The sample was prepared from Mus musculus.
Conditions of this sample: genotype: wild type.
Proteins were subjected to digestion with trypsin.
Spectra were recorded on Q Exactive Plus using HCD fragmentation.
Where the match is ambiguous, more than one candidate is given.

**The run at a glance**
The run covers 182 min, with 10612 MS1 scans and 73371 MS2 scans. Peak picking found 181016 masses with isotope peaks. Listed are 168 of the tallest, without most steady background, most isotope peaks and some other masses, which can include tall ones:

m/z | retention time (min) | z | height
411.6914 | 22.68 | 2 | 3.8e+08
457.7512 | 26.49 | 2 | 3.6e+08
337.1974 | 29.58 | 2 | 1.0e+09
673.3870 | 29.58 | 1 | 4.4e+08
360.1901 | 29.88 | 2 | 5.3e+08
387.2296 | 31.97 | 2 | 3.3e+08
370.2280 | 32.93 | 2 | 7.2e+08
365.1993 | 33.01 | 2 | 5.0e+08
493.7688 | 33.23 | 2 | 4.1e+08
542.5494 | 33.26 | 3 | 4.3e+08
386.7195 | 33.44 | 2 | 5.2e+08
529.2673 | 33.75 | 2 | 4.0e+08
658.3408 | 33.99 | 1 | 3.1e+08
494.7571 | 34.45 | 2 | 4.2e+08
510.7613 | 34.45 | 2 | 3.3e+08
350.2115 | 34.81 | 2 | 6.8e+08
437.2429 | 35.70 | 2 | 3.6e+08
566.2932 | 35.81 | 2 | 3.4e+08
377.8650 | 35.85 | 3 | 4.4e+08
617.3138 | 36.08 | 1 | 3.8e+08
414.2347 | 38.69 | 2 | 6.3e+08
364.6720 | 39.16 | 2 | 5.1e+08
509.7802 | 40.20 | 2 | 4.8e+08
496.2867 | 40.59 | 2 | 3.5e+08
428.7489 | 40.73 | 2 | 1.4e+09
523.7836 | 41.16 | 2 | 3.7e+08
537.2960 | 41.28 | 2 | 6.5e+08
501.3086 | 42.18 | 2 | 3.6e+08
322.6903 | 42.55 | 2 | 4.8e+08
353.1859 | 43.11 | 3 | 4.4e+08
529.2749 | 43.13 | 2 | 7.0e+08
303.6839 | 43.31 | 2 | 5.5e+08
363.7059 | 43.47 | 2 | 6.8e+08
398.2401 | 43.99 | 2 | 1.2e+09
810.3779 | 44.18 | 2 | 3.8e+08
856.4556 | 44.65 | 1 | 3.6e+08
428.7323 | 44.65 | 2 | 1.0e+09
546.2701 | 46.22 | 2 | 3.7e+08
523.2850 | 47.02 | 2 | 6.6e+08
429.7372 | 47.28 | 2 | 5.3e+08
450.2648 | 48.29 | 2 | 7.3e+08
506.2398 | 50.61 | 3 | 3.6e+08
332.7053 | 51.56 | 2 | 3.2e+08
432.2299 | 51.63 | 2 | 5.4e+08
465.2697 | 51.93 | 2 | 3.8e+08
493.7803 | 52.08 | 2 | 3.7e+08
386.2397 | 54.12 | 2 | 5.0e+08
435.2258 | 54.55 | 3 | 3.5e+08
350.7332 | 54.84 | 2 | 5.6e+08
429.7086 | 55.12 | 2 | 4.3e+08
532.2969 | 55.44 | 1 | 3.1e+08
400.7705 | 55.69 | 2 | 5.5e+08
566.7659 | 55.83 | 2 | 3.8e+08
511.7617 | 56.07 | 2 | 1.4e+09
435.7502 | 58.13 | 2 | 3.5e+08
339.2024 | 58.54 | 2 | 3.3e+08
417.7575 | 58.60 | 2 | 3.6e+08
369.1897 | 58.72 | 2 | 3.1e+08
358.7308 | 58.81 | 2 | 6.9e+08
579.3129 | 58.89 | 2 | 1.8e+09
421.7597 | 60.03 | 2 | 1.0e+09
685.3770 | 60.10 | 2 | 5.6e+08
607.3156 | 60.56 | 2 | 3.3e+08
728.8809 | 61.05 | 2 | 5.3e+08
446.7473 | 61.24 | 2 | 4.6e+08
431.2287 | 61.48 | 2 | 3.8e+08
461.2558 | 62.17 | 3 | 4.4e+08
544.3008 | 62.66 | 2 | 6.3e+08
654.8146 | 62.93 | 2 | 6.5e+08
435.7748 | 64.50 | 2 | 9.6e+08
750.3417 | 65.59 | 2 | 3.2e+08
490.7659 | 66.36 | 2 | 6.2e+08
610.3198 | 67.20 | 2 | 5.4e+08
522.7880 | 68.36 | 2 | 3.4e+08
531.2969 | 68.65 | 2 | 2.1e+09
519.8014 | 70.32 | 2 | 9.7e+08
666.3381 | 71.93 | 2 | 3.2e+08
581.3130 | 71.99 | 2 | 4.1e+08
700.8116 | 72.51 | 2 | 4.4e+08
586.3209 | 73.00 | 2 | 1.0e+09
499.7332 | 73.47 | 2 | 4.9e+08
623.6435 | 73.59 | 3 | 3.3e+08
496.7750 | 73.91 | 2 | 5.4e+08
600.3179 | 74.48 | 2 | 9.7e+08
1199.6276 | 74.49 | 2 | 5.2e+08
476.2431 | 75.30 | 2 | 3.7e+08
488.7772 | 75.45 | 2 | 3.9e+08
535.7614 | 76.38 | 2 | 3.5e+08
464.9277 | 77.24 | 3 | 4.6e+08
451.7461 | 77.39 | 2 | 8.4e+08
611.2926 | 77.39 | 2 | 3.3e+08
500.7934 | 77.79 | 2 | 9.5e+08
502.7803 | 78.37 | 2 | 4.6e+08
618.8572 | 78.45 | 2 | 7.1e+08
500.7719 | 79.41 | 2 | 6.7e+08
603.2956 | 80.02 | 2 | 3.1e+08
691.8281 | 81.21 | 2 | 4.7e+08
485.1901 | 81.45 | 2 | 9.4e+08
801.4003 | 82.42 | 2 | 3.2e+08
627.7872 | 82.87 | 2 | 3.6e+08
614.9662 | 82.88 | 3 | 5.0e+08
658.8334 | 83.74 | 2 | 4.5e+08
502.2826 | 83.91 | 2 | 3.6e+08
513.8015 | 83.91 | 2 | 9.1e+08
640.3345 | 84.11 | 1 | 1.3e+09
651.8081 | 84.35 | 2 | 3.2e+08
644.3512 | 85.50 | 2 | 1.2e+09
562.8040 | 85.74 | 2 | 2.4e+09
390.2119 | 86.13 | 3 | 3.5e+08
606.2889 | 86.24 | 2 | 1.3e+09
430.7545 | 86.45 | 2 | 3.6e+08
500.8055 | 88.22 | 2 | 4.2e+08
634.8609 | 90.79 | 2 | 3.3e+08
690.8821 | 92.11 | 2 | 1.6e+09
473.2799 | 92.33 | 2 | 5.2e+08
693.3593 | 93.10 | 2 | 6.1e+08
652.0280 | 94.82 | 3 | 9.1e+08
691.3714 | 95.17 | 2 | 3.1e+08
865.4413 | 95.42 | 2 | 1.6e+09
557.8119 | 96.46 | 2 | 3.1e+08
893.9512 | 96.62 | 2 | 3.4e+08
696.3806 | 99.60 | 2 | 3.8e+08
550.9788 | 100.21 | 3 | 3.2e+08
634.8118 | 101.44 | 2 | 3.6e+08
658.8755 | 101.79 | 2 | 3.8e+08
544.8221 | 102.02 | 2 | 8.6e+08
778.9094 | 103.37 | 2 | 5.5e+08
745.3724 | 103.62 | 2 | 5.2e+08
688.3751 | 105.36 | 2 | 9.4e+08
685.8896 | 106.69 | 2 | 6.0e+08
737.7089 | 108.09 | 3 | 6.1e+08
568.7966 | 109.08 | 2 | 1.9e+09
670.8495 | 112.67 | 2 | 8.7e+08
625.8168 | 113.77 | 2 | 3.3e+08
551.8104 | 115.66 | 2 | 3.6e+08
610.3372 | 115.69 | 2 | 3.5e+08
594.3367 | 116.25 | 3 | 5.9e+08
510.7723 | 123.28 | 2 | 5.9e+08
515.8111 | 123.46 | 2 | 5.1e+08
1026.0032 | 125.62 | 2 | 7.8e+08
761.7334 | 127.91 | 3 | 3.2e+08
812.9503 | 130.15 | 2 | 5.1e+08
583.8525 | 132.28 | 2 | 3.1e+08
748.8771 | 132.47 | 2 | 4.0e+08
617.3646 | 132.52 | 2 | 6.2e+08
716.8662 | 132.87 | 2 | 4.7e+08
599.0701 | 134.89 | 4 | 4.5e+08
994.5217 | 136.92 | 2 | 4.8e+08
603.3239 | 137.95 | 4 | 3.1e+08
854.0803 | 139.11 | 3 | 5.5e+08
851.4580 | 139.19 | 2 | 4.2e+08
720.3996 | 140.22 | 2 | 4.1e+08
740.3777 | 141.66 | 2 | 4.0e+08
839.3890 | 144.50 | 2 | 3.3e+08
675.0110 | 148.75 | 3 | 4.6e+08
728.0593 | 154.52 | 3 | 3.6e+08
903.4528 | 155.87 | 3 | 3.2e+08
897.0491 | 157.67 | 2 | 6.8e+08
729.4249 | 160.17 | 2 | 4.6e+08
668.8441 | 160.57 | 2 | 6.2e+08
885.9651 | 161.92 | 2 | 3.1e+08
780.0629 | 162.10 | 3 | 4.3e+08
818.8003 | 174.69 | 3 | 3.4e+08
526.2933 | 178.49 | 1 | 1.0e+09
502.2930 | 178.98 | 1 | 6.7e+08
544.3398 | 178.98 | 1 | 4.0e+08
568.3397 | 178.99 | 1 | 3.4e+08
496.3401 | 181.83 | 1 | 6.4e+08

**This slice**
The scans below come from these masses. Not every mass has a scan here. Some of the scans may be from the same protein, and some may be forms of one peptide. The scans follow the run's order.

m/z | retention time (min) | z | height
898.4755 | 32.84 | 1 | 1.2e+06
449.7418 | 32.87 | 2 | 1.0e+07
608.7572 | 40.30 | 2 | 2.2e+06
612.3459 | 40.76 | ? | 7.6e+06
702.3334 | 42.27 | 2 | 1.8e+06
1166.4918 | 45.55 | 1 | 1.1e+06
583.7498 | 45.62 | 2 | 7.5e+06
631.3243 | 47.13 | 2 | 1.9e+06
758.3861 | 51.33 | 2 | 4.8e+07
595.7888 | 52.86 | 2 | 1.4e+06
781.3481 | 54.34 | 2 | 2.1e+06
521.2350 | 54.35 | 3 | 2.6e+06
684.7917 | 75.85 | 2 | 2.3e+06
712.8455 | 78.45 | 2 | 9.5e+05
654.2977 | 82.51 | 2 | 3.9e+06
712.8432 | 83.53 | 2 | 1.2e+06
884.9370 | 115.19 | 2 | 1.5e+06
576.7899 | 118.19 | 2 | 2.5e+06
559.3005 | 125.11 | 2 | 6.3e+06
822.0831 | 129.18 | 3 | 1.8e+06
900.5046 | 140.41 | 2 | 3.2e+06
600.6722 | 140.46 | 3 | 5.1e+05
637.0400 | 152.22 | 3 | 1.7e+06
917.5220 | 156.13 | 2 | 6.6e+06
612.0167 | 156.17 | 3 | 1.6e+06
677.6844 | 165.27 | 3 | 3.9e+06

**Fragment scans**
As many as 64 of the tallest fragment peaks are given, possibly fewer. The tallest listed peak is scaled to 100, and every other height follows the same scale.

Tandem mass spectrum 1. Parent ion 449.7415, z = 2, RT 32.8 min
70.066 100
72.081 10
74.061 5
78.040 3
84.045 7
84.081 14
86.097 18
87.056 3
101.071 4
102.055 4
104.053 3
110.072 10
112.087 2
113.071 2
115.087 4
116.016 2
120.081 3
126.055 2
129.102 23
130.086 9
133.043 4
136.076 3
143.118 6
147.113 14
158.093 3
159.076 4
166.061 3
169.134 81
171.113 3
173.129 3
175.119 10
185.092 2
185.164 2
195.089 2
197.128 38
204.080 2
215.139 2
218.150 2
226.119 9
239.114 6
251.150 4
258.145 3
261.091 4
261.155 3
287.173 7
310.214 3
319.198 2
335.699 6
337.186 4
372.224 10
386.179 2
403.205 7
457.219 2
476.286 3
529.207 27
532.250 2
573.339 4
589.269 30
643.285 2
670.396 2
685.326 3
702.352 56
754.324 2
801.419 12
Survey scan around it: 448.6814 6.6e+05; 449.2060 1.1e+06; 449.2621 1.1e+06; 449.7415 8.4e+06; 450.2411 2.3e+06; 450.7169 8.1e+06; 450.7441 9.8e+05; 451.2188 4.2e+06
Fragment ions: imm. P 70.066, imm. V 72.081, imm. E-H2O 84.045, imm. L/I 86.097, imm. N 87.056, imm. E 102.055, imm. R-NH3 112.087, internal LG-CO 143.118, y_1-NH3 158.093, a_2 169.134, internal LG 171.113, y_1 175.119, b_2 197.128, b_3 310.214, y_3-NH3 386.179, y_3 403.205, y_4 532.250, y_5 589.269, y_6-NH3 685.326, y_6 702.352, y_7 801.419
Peptide call: PVLGENNR
P(correct): 0.99
From: Sodium/calcium exchanger 2 (Slc8a2, Q8K596)

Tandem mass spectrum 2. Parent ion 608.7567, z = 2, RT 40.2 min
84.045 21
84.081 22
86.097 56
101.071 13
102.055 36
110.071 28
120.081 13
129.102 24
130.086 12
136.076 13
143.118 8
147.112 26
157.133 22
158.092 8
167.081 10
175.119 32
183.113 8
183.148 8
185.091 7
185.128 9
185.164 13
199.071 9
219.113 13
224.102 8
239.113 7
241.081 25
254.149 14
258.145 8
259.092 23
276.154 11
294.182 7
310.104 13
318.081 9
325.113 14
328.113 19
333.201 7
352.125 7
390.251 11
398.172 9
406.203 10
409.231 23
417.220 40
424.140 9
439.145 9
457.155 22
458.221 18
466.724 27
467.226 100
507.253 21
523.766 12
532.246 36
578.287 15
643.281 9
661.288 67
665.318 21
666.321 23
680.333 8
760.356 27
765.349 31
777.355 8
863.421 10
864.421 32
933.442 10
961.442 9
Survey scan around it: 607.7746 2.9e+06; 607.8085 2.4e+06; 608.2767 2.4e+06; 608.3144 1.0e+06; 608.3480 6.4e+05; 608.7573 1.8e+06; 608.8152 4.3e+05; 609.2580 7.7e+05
Fragment ions: a_1 84.045, imm. Q 101.071, imm. E 102.055, y_1-NH3 158.092, y_1 175.119, b_2 199.071, b_3-H2O 310.104, b_3 328.113, y_5 417.220, b_4-H2O 439.145, b_4 457.155, y_6 532.246, y_7-H2O 643.281, y_7 661.288, y_8 760.356
Peptide call: [Gln->pyro-Glu]-QSEEVEDGGGAR
P(correct): 0.99
From: Long-chain-fatty-acid--CoA ligase 6 (Acsl6, Q91WC3)

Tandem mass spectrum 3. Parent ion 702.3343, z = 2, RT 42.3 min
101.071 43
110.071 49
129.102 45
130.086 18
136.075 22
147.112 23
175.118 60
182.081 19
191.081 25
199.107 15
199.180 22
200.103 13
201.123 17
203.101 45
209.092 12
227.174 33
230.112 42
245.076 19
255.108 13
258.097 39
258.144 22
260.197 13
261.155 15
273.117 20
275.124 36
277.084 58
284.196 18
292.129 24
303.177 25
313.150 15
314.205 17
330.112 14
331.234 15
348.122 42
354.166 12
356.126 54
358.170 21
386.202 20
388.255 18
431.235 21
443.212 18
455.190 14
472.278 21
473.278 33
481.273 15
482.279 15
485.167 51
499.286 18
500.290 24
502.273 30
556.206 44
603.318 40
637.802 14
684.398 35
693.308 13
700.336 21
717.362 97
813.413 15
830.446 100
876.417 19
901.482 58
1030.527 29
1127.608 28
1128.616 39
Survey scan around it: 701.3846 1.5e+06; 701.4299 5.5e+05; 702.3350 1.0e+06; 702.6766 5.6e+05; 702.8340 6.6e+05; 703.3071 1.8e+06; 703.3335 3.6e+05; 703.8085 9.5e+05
Fragment ions: imm. Q 101.071, y_1 175.118, a_2 199.107, b_2-H2O 209.092, y_3 303.177, internal M[Oxidation]EA-H2O 330.112, internal M[Oxidation]EA 348.122, b_3-H2O 356.126, internal TAQG 358.170, y_4 431.235, b_4-H2O 485.167, y_5 502.273, b_5-H2O 556.206, y_6 603.318, y_7-NH3 700.336, y_7 717.362, y_8-NH3 813.413, y_8 830.446, y_9 901.482, y_10 1030.527
Peptide call: EPM[Oxidation]EALNTAQGAR
P(correct): 0.99
From: Transmembrane protein 65 (Tmem65, Q4VAE3)

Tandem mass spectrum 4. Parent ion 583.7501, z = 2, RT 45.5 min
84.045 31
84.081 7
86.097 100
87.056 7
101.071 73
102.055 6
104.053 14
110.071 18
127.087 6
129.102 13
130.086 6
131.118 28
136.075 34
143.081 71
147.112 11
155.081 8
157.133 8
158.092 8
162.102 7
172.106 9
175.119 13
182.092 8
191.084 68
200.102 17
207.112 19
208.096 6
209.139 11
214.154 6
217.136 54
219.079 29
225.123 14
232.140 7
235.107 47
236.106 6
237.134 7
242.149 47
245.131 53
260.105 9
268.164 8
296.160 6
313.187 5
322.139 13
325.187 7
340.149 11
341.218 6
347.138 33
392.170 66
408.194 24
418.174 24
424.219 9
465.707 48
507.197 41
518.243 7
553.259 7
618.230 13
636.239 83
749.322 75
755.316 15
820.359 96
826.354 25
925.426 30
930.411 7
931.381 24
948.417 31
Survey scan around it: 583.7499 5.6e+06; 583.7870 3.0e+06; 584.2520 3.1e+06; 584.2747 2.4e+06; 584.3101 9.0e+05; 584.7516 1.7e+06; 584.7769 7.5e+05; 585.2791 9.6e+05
Fragment ions: imm. E-H2O 84.045, imm. L/I 86.097, imm. Q 101.071, imm. E 102.055, imm. M 104.053, y_1-NH3 158.092, internal QA-CO 172.106, y_1 175.119, a_2 191.084, internal QA 200.102, b_2 219.079, y_2 232.140, internal MQ 260.105, internal QAI 313.187, b_3 347.138, y_3 392.170, b_4 418.174, y_8-H2O 2+ 465.707, y_4 507.197, y_5-H2O 618.230, y_5 636.239, y_6 749.322, y_7 820.359, y_8-H2O 930.411, y_8 948.417
Peptide call: SMQAIEDC[Carbamidomethyl]GR
P(correct): 0.99
From: Long-chain-fatty-acid--CoA ligase 6 (Acsl6, Q91WC3)
Further peaks fit a co-eluting peptide: LQVASDENYK (2+), giving y_1 147.112, b_2 242.149, b_3 341.218, y_3 424.219, y_4 553.259, y_6 755.316, y_7 826.354, y_8 925.426

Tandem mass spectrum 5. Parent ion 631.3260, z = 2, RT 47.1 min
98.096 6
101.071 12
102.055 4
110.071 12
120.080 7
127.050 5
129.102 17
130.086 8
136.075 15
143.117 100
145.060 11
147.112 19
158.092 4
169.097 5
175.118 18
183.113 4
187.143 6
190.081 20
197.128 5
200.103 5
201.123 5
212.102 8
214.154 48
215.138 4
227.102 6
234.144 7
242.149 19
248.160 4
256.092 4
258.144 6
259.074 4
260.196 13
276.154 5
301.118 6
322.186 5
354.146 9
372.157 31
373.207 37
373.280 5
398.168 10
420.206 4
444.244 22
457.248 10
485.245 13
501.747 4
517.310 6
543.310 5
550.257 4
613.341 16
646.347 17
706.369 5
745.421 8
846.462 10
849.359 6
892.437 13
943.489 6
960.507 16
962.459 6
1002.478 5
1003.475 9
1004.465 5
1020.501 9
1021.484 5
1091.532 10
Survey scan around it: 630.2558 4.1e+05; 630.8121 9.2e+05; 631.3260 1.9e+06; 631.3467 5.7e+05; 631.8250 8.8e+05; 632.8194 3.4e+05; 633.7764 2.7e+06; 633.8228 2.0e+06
Fragment ions: imm. Q 101.071, imm. E 102.055, y_1-H2O 129.102, y_1-NH3 130.086, imm. Y 136.075, a_1 143.117, y_1 147.112, internal AP 169.097, internal AQ 200.103, a_2 214.154, internal PE 227.102, b_2 242.149, y_2-H2O 258.144, y_2 276.154, y_3 373.207, y_4 444.244, y_9-H2O 2+ 501.747, y_5 543.310, y_6 706.369, y_8 892.437, y_9-H2O 1002.478, y_9-NH3 1003.475, y_9 1020.501, y_10 1091.532
Peptide call: [Carbamidomethyl]-LAQGEYVAPEK
P(correct): 0.85
From: Long-chain-fatty-acid--CoA ligase 6 (Acsl6, Q91WC3)

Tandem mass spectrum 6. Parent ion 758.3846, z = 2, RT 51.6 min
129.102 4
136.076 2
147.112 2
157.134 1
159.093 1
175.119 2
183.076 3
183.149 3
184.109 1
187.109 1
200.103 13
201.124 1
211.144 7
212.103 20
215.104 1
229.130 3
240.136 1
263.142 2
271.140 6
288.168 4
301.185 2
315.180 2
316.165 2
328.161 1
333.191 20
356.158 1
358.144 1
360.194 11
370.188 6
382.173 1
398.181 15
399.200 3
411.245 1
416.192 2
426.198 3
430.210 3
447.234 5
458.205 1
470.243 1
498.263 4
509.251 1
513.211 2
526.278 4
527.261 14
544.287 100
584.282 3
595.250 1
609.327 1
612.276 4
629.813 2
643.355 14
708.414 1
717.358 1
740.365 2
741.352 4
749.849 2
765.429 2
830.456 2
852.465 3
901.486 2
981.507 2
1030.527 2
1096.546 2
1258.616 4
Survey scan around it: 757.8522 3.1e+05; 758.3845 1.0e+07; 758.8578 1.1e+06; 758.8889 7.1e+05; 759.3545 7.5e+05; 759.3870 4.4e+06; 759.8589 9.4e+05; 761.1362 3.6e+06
Against scan 3, the neutral mass is about 112.10 Da heavier. Recurring here: scan 3's y_1, y_7, y_8, y_9 and y_10.
Fragment ions: y_1 175.119, y_2-NH3 229.130, b_2-H2O 240.136, y_12 2+ 629.813, y_7 717.358, y_8 830.456, y_9 901.486, y_10 1030.527, y_12 1258.616
Peptide call: KEPMEALNTAQGAR
P(correct): 0.90
From: Transmembrane protein 65 (Tmem65, Q4VAE3)

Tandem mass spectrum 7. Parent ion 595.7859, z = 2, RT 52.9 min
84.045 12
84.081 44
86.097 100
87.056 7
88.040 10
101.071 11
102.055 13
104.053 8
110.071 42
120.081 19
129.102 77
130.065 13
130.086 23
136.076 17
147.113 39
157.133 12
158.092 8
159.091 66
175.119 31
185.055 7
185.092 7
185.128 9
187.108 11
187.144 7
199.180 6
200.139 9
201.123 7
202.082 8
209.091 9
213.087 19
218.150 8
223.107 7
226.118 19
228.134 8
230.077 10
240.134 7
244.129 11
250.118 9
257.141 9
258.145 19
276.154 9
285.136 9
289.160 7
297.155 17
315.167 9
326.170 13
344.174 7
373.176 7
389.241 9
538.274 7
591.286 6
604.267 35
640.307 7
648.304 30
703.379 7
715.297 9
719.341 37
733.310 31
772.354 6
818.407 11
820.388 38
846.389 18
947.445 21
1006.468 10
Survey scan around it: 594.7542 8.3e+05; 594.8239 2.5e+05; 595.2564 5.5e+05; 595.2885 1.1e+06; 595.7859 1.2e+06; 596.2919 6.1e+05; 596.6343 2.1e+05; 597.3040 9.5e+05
Fragment ions: imm. E-H2O 84.045, imm. K-NH3 84.081, imm. L/I 86.097, a_1 88.040, imm. Q 101.071, imm. E 102.055, y_1-H2O 129.102, y_1-NH3 130.086, y_1 147.113, imm. W 159.091, b_2-H2O 226.118, b_2 244.129, y_2-H2O 258.145, y_2 276.154, b_3 373.176, y_3 389.241, y_8 2+ 538.274, y_5 703.379, y_6 818.407, y_7 947.445
Peptide call: DKEDQWLEK
P(correct): 0.99
From: Neural cell adhesion molecule 2 (Ncam2, O35136)

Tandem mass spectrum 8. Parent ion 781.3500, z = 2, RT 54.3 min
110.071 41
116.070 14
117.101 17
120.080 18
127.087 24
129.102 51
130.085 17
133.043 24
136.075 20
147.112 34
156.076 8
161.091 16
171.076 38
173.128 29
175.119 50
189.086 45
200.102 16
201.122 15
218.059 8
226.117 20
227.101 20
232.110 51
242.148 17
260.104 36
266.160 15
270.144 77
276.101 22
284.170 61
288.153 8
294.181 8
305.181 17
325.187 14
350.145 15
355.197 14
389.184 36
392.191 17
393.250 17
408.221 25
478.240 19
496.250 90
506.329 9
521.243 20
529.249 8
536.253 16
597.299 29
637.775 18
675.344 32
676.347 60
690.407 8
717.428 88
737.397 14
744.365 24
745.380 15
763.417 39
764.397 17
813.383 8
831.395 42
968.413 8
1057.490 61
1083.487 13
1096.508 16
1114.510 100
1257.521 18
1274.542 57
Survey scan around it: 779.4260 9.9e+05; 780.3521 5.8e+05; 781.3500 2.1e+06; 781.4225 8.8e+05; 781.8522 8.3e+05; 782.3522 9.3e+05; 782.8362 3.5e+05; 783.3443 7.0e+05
Fragment ions: imm. H 110.071, imm. F 120.080, y_1-H2O 129.102, y_1-NH3 130.085, imm. C(cam) 133.043, y_1 147.112, a_2 161.091, b_2-H2O 171.076, internal TV-CO 173.128, b_2 189.086, internal TV 201.122, internal C[Carbamidomethyl]G 218.059, internal PE 227.101, internal VC[Carbamidomethyl]-CO 232.110, internal VC[Carbamidomethyl] 260.104, y_2-H2O 266.160, b_3-H2O 270.144, y_2 284.170, b_3 288.153, internal PDH 350.145, y_4-H2O 478.240, y_4 496.250, y_9 2+ 529.249, y_5 597.299, y_11 2+ 637.775, y_6 744.365, y_7-H2O 813.383, y_7 831.395, y_9 1057.490, y_10-H2O 1096.508, y_10 1114.510, y_11-NH3 1257.521, y_11 1274.542
Peptide call: STVC[Carbamidomethyl]GPESFTPDHK
P(correct): 0.99
From: Sarcosine dehydrogenase, mitochondrial (Sardh, Q99LB7)

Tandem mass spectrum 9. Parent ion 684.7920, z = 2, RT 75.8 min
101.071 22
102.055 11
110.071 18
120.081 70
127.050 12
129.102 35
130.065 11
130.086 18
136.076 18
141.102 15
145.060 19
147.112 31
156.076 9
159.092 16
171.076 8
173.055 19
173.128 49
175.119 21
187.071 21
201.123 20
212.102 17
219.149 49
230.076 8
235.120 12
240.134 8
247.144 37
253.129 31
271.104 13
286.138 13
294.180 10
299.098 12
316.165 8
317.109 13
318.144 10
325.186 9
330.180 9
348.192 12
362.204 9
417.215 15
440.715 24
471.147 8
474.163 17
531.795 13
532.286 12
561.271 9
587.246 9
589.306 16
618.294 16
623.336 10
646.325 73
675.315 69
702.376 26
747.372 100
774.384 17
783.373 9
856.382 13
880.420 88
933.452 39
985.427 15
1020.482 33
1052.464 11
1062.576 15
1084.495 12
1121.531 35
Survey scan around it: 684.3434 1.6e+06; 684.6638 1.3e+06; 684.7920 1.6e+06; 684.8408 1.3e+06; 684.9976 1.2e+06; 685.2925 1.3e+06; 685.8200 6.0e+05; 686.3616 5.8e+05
Fragment ions: imm. F 120.081, y_1-H2O 129.102, y_1-NH3 130.086, a_2 145.060, y_1 147.112, b_2 173.055, b_3 230.076, y_2 294.180, b_4-H2O 299.098, b_4 317.109, y_7 2+ 440.715, b_6-H2O 471.147, internal DPC[Carbamidomethyl]T 474.163, internal PC[Carbamidomethyl]TDL 587.246, y_5 623.336, y_6 783.373, y_7 880.420, y_9 1052.464
Peptide call: GDGSGDPC[Carbamidomethyl]TDLFK
P(correct): 0.99
From: TP53-regulated inhibitor of apoptosis 1 (Triap1, Q9D8Z2)
Further peaks fit a co-eluting peptide: VFTSWTGGGAAASR (2+), giving y_1 175.119, b_2 247.144, b_3 348.192, y_6 532.286, y_7 589.306, y_8 646.325, y_9 747.372, y_10 933.452, y_11 1020.482, y_12 1121.531

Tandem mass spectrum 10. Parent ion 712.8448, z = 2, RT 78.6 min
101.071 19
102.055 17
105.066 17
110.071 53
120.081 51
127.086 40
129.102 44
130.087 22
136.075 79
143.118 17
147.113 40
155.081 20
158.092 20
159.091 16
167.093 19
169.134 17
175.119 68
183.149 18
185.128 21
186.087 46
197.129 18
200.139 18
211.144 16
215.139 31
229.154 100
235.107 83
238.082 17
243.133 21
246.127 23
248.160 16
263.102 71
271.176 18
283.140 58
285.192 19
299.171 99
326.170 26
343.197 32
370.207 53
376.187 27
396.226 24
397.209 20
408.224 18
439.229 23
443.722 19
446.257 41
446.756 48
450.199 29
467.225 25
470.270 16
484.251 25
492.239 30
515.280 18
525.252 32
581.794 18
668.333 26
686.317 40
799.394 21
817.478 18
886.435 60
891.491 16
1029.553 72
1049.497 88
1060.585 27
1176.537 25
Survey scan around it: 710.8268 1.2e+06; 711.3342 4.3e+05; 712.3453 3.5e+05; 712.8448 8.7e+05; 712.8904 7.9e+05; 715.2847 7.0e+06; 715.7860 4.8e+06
Fragment ions: imm. E 102.055, imm. H 110.071, imm. F 120.081, imm. Y 136.075, y_1-NH3 158.092, y_1 175.119, a_2 235.107, b_2 263.102, b_3 376.187, y_7 2+ 443.722, b_7 2+ 467.225, y_4 492.239, y_8 2+ 525.252, y_9 2+ 581.794, y_5 686.317, y_6 799.394, y_7 886.435, y_8 1049.497
Peptide call: DFIYSLH[Carbamidomethyl]STER
P(correct): 0.90
From: Transmembrane protein 65 (Tmem65, Q4VAE3)

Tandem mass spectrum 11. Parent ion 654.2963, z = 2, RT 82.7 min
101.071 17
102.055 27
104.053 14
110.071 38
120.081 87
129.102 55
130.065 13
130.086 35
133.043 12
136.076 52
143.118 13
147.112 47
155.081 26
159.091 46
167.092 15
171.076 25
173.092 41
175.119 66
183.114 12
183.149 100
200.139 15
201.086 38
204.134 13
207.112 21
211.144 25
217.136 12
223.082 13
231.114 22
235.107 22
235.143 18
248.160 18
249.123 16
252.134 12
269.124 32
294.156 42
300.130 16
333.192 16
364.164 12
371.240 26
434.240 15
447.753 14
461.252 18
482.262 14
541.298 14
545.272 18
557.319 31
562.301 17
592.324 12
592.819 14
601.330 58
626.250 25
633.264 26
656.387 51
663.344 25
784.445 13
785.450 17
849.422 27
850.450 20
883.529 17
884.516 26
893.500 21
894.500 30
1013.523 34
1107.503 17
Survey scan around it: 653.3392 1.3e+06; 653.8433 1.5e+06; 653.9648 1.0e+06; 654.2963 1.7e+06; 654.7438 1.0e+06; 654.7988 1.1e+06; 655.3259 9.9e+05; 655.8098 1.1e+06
Fragment ions: imm. E 102.055, y_1-H2O 129.102, y_1-NH3 130.086, y_1 147.112, imm. W 159.091, a_2 173.092, b_2 201.086, y_2 333.192, y_4 461.252, y_5-NH3 545.272, y_5 562.301, y_6 663.344, y_7 849.422, y_9 1107.503
Peptide call: AQ[Deamidated]EEWTTGAWK
P(correct): 0.99
From: Secretory carrier-associated membrane protein 5 (Scamp5, Q9JKD3)

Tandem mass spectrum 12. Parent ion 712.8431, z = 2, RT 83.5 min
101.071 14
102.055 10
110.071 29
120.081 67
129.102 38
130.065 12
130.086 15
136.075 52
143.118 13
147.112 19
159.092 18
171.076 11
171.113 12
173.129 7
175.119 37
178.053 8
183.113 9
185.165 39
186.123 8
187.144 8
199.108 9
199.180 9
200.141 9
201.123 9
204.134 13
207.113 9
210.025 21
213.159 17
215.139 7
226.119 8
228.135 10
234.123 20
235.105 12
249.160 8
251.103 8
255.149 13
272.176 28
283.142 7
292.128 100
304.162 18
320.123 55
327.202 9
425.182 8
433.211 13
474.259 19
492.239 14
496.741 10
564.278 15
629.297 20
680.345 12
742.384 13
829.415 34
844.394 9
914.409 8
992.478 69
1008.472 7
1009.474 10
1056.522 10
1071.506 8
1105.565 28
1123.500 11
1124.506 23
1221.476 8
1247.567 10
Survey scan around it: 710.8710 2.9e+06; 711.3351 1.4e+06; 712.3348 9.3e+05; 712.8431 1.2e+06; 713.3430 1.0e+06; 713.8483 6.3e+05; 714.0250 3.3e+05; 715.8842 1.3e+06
Fragment ions: imm. E 102.055, imm. H 110.071, imm. F 120.081, imm. Y 136.075, internal SL-CO 173.129, y_1 175.119, internal SL-H2O 183.113, internal SL 201.123, internal YS 251.103, a_2 292.128, y_2 304.162, b_2 320.123, b_3 433.211, y_4 492.239, y_8 2+ 496.741, y_5 629.297, y_6 742.384, y_7 829.415, y_8 992.478, y_9 1105.565
Peptide call: [Carbamidomethyl]-DFIYSLHSTER
P(correct): 0.55
Could also be: D[Carbamidomethyl]FIYSLHSTER (confidence 0.10)
The doubt is over which residue is modified.
From: Transmembrane protein 65 (Tmem65, Q4VAE3), if the peptide is right

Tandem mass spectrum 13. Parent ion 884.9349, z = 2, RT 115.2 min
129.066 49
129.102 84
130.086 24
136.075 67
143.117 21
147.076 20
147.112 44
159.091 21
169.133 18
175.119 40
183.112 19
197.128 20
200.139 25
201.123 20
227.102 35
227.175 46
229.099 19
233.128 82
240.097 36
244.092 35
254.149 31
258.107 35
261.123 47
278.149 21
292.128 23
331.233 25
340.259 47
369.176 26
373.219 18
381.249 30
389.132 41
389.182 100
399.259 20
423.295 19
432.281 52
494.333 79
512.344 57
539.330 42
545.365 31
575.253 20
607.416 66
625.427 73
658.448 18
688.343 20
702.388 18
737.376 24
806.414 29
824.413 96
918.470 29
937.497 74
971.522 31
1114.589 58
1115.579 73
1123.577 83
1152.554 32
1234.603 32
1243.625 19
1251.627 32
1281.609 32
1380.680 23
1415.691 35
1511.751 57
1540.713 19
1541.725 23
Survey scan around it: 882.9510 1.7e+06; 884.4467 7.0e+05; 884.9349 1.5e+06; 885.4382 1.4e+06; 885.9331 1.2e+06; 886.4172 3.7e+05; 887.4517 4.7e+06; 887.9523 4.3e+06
Fragment ions: y_1-H2O 129.102, y_1-NH3 130.086, imm. Y 136.075, y_1 147.112, imm. W 159.091, y_2-H2O 200.139, y_2-NH3 201.123, b_2-H2O 240.097, b_2 258.107, internal QPY 389.182, internal PYQWL 688.343, y_6 737.376, y_7 824.413, y_8 937.497, y_9 1123.577, y_10-NH3 1234.603, y_10 1251.627, y_12 1511.751
Peptide call: EQPYQWLSYQEVAK
P(correct): 0.99
From: Long-chain-fatty-acid--CoA ligase 6 (Acsl6, Q91WC3)

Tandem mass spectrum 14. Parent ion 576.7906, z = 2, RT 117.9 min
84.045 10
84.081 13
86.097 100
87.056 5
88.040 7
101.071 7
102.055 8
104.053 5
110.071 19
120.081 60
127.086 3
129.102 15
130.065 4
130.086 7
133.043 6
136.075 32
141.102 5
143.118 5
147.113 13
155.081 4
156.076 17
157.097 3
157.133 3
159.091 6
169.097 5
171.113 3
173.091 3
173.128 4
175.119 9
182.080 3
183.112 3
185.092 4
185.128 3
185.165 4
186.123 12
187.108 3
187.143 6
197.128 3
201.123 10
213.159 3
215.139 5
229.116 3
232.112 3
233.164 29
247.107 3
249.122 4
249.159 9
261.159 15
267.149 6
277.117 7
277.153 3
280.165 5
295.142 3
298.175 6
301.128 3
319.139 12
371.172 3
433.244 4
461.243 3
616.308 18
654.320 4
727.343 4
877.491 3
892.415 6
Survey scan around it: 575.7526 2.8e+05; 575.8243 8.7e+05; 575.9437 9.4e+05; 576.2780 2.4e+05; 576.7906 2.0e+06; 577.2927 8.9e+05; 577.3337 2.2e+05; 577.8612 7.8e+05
Fragment ions: imm. E-H2O 84.045, imm. L/I 86.097, imm. E 102.055, imm. H 110.071, imm. F 120.081, imm. Y 136.075, y_1 156.076, internal PS-CO 157.097, internal SL-CO 173.128, internal SL-H2O 183.112, internal PS 185.092, internal SL 201.123, a_2 233.164, internal FE-CO 249.122, internal LY-CO 249.159, b_2 261.159, internal FF-CO 267.149, internal FE 277.117, internal LY 277.153, internal PSL-H2O 280.165, internal FF 295.142, internal PSL 298.175, y_2-H2O 301.128, y_2 319.139, y_5 616.308, y_6-H2O 727.343, y_7 892.415
Peptide call: IFFEPSLYH
P(correct): 0.95
From: Sodium/calcium exchanger 2 (Slc8a2, Q8K596)

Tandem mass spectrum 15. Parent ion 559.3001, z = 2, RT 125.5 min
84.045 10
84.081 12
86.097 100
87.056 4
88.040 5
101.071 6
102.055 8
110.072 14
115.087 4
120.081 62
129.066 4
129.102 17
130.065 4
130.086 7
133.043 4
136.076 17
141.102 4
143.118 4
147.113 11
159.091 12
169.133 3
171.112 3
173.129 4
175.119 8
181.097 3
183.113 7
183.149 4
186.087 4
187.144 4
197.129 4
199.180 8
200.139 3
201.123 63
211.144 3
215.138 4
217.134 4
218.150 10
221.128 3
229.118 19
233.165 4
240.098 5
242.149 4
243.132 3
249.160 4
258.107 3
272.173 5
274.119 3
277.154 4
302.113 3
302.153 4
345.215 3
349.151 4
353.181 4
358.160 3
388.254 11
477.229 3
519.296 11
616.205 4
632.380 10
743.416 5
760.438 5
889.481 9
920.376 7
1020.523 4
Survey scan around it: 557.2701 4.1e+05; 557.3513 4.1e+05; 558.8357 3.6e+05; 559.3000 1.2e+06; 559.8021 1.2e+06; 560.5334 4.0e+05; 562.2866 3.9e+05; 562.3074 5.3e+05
Fragment ions: imm. E-H2O 84.045, imm. K-NH3 84.081, imm. L/I 86.097, a_1 88.040, imm. Q 101.071, imm. E 102.055, y_1-H2O 129.102, y_1-NH3 130.086, internal GI-CO 143.118, y_1 147.113, internal GI 171.112, y_2-H2O 200.139, a_2 201.123, internal LE-CO 215.138, y_2 218.150, b_2 229.118, internal EQ-H2O 240.098, internal QL 242.149, internal LE 243.132, internal EQ 258.107, internal LMG 302.153, b_3 358.160, y_4 388.254, y_5 519.296, y_6 632.380, y_7-NH3 743.416, y_7 760.438, y_8 889.481
Peptide call: DLEQLMGIAK
P(correct): 0.99
From: Sodium/calcium exchanger 2 (Slc8a2, Q8K596)

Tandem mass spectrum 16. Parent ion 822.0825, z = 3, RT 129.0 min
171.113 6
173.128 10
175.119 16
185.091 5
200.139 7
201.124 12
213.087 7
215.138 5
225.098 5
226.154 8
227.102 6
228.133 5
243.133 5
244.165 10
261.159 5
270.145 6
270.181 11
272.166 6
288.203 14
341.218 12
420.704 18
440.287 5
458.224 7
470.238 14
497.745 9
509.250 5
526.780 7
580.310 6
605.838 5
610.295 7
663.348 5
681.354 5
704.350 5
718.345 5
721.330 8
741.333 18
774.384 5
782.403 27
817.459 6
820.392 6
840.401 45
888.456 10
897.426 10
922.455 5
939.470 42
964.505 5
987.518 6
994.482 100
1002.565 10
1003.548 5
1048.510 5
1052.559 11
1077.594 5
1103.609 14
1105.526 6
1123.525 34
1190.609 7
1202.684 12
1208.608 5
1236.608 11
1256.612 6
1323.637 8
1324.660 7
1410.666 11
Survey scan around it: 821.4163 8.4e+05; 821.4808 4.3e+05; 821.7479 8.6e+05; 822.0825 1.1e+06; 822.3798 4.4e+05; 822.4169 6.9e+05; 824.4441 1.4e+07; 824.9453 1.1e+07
Fragment ions: internal LS-CO 173.128, y_1 175.119, internal PN[Deamidated]-CO 185.091, internal VQ-CO 200.139, internal LS 201.124, internal PN[Deamidated] 213.087, internal LE-CO 215.138, b_2 225.098, internal EP 227.102, internal VQ 228.133, internal LE 243.133, y_2 288.203, b_8 2+ 420.704, b_9 2+ 470.238, y_8 2+ 497.745, b_5 509.250, b_10 2+ 526.780, y_4 580.310, b_6 610.295, y_5-H2O 663.348, y_5 681.354, b_7 741.333, y_6 782.403, b_8 840.401, y_7 897.426, b_9 939.470, y_8 994.482, b_10 1052.559, y_9 1123.525, b_12-H2O 1208.608, y_10 1236.608, y_11 1323.637, y_12 1410.666
Peptide call: SHGVQTMVVLSSLEPN[Deamidated]TTYEIR as its M+2 isotope
P(correct): 0.90
From: Neural cell adhesion molecule 2 (Ncam2, O35136)

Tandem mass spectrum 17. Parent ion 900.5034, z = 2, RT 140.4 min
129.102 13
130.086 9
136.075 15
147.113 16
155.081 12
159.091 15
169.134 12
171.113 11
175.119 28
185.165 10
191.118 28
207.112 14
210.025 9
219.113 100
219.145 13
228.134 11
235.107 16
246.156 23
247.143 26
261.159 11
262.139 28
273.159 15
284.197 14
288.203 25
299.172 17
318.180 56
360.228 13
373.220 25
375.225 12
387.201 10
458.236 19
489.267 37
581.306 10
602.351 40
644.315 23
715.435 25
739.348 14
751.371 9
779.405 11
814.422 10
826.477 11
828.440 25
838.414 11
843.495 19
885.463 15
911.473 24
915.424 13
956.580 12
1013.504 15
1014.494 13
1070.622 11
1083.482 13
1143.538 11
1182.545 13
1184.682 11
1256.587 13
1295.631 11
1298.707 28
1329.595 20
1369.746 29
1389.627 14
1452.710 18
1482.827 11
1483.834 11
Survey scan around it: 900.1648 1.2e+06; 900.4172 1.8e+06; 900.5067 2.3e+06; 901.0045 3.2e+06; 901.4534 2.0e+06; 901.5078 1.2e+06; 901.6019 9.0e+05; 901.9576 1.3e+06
Fragment ions: y_1-H2O 129.102, y_1-NH3 130.086, y_1 147.113, internal AV 171.113, a_2 191.118, b_2 219.113, internal NL 228.134, y_2 262.139, internal AVL 284.197, internal LAN 299.172, b_3 318.180, y_3 375.225, y_4 489.267, y_5 602.351, y_6 715.435, y_7 843.495, y_8 956.580, y_9 1070.622, y_11 1298.707, y_12 1369.746, y_13 1482.827, y_13 isotope 1483.834
Peptide call: FAVLANNNLQILNIN[Deamidated]K
P(correct): 0.98
From: Neural cell adhesion molecule 2 (Ncam2, O35136)

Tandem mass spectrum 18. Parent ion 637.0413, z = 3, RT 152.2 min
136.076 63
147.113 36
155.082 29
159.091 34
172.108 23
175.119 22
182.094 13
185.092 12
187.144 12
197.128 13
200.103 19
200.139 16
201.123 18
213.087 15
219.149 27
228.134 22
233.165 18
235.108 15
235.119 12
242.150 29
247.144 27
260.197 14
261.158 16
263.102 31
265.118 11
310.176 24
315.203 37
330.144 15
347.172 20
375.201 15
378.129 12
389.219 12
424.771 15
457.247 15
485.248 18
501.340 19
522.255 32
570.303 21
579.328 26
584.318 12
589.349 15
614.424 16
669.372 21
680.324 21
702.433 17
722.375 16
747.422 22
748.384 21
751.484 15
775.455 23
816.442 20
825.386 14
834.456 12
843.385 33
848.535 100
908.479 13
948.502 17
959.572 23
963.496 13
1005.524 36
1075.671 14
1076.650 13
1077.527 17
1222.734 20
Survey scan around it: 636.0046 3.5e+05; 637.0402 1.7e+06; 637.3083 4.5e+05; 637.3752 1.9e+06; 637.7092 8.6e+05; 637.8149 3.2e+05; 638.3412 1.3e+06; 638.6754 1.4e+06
Fragment ions: y_1 147.113, a_2 172.108, b_2-H2O 182.094, b_2 200.103, y_2 260.197, b_3-NH3 330.144, b_3 347.172, internal QVF 375.201, internal FLQ 389.219, y_7 2+ 424.771, y_4 501.340, b_5-H2O 570.303, internal PHILQ 589.349, y_5 614.424, b_6-H2O 669.372, internal PHILQL 702.433, y_6 751.484, b_7-H2O 816.442, b_7 834.456, y_7 848.535, y_8-NH3 959.572, y_9 1075.671, y_10 1222.734
Peptide call: QAFLQVFVQPHILQLK
P(correct): 0.99
From: Neural cell adhesion molecule 2 (Ncam2, O35136)

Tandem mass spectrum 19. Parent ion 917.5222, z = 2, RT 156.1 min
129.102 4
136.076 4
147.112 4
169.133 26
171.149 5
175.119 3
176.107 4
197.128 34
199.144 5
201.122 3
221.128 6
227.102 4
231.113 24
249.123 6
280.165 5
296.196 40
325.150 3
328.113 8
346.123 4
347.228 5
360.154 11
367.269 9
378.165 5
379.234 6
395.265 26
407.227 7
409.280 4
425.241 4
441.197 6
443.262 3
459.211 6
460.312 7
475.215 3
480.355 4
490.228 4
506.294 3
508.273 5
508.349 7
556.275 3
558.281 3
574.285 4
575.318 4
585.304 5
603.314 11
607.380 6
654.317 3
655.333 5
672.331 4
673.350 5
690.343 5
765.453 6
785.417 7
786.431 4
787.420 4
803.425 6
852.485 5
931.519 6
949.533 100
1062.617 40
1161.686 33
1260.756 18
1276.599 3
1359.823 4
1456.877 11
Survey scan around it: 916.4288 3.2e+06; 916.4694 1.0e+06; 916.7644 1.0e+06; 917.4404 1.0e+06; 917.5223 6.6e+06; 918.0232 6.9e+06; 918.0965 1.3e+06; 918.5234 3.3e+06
Fragment ions: y_1-H2O 129.102, y_1 147.112, internal PV-CO 169.133, internal VV-CO 171.149, internal PV 197.128, internal VV 199.144, internal LS 201.122, a_2 221.128, internal EP 227.102, b_2-H2O 231.113, b_2 249.123, internal PVV 296.196, y_3 347.228, b_3-H2O 360.154, b_3 378.165, internal PVVV 395.265, internal VVLP 409.280, internal EPVV 425.241, y_4 460.312, b_4 475.215, internal PSGTF 490.228, internal PVVVL 508.349, b_5-H2O 556.275, b_5 574.285, internal PSGTFL 603.314, y_5 607.380, b_6 673.350, y_7 765.453, y_8 852.485, y_9-H2O 931.519, y_9 949.533, y_10 1062.617, y_11 1161.686, y_12 1260.756, y_13 1359.823, y_14 1456.877
Peptide call: FTEPVVVLPSGTFLSLK
P(correct): 0.99
From: Syntaxin-binding protein 5-like (Stxbp5l, Q5DQR4)

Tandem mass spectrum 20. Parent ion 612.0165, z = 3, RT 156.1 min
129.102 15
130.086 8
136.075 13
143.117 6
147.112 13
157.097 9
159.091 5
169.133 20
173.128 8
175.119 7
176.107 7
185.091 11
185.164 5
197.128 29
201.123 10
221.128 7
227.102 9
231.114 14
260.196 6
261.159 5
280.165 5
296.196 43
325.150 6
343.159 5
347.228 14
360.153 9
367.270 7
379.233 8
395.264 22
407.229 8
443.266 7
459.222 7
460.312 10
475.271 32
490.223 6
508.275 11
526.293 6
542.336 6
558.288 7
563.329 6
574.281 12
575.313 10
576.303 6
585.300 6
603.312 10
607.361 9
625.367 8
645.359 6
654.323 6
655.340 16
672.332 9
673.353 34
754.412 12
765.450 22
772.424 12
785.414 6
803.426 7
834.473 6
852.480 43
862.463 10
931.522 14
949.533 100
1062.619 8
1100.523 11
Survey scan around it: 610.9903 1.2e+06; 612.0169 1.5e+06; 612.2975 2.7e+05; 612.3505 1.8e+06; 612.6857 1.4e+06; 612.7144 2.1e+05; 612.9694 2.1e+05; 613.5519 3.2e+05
Same neutral mass as scan 19, at another charge and at about the same time. Shared peaks include that scan's b_6, y_1, y_3, y_4, y_7, y_8, y_9 and y_10.
Fragment ions: y_1-H2O 129.102, y_1-NH3 130.086, y_1 147.112, internal PS-CO 157.097, internal PV-CO 169.133, internal LS-CO 173.128, internal PS 185.091, internal PV 197.128, internal LS 201.123, a_2 221.128, internal EP 227.102, b_2-H2O 231.114, y_2 260.196, internal FL 261.159, internal PVV 296.196, internal PSGT 343.159, y_3 347.228, b_3-H2O 360.153, internal PVVV 395.264, y_4 460.312, y_9 2+ 475.271, b_5 574.281, internal PSGTFL 603.312, a_6 645.359, b_6-H2O 655.340, b_6 673.353, b_7-H2O 754.412, y_7 765.450, b_7 772.424, y_8-H2O 834.473, y_8 852.480, y_9-H2O 931.522, y_9 949.533, y_10 1062.619
Peptide call: FTEPVVVLPSGTFLSLK
P(correct): 0.99
From: Syntaxin-binding protein 5-like (Stxbp5l, Q5DQR4)

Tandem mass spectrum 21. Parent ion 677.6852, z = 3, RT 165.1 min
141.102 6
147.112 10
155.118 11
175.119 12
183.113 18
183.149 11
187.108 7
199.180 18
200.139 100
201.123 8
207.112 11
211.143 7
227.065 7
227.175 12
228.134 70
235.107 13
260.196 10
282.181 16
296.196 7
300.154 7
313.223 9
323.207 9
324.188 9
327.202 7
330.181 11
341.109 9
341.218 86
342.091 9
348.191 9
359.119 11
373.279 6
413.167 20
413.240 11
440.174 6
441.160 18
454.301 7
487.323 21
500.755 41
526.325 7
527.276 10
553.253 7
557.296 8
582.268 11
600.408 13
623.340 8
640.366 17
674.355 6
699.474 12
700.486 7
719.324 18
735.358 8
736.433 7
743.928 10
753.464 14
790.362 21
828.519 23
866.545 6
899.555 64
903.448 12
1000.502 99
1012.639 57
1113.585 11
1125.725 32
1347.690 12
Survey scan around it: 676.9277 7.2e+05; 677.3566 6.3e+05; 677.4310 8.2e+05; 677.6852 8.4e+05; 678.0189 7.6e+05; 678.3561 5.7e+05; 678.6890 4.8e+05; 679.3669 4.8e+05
Fragment ions: y_1 175.119, b_2-NH3 227.065, internal PLA 282.181, internal ISF-H2O 330.181, b_3-H2O 341.109, b_3-NH3 342.091, internal ISF 348.191, b_3 359.119, b_4-H2O 440.174, b_4-NH3 441.160, y_8 2+ 500.755, y_9 2+ 557.296, y_4 582.268, y_5 719.324, y_6 790.362, y_7 903.448, y_8 1000.502, y_9 1113.585, y_11 1347.690
Peptide call: QDDVLISFLPLAHMFER
P(correct): 0.99
From: Long-chain-fatty-acid--CoA ligase 6 (Acsl6, Q91WC3)
Further peaks fit a co-eluting peptide: NLLLAEVINIIK (2+), giving y_1 147.112, b_2 228.134, y_2 260.196, b_3 341.218, y_3 373.279, b_4 454.301, y_4 487.323, y_5 600.408, y_6 699.474, y_7 828.519, y_8 899.555, y_9 1012.639, y_10 1125.725

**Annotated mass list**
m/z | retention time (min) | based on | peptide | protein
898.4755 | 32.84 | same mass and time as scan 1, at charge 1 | PVLGENNR | Slc8a2
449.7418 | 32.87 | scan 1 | PVLGENNR | Slc8a2
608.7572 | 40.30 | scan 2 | [Gln->pyro-Glu]-QSEEVEDGGGAR | Acsl6
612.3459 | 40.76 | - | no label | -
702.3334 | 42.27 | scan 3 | EPM[Oxidation]EALNTAQGAR | Tmem65
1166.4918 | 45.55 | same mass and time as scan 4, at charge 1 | SMQAIEDC[Carbamidomethyl]GR | Acsl6
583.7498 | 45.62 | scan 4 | SMQAIEDC[Carbamidomethyl]GR | Acsl6
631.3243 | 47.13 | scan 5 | [Carbamidomethyl]-LAQGEYVAPEK | Acsl6
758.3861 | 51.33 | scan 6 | KEPMEALNTAQGAR | Tmem65
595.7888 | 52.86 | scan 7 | DKEDQWLEK | Ncam2
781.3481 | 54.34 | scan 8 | STVC[Carbamidomethyl]GPESFTPDHK | Sardh
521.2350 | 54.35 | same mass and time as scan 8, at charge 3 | STVC[Carbamidomethyl]GPESFTPDHK | Sardh
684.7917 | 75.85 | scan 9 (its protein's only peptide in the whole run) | GDGSGDPC[Carbamidomethyl]TDLFK | Triap1 (rests on one peptide)
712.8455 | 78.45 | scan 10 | DFIYSLH[Carbamidomethyl]STER | Tmem65
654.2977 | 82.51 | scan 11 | AQ[Deamidated]EEWTTGAWK | Scamp5
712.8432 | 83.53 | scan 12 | [Carbamidomethyl]-DFIYSLHSTER (uncertain) | Tmem65, if the peptide is right
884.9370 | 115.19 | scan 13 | EQPYQWLSYQEVAK | Acsl6
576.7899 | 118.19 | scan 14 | IFFEPSLYH | Slc8a2
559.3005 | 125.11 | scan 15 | DLEQLMGIAK | Slc8a2
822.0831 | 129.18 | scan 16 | SHGVQTMVVLSSLEPN[Deamidated]TTYEIR as its M+2 isotope | Ncam2
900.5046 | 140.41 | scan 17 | FAVLANNNLQILNIN[Deamidated]K | Ncam2
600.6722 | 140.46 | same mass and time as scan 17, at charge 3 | FAVLANNNLQILNIN[Deamidated]K | Ncam2
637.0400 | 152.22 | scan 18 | QAFLQVFVQPHILQLK | Ncam2
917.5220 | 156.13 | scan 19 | FTEPVVVLPSGTFLSLK | Stxbp5l
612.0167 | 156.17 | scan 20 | FTEPVVVLPSGTFLSLK | Stxbp5l
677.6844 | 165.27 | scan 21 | QDDVLISFLPLAHMFER | Acsl6

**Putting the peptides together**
- Scans 1, 14 and 15: 3 peptides of Sodium/calcium exchanger 2 (Slc8a2, Q8K596). These scans cover residues 330-339, 396-404 and 651-658 of its 921 residues.
- Scans 2, 4, 5, 13 and 21: 5 peptides of Long-chain-fatty-acid--CoA ligase 6 (Acsl6, Q91WC3). These scans cover residues 60-71, 115-128, 247-256, 312-328 and 562-572 of its 697 residues.
- Scans 3, 6 and 10: 3 peptides of Transmembrane protein 65 (Tmem65, Q4VAE3). These scans cover residues 54-78 of its 234 residues. Scan 12 may belong here too.
- Scans 7, 16, 17 and 18: 4 peptides of Neural cell adhesion molecule 2 (Ncam2, O35136). These scans cover residues 163-178, 293-308, 547-568 and 634-642 of its 837 residues.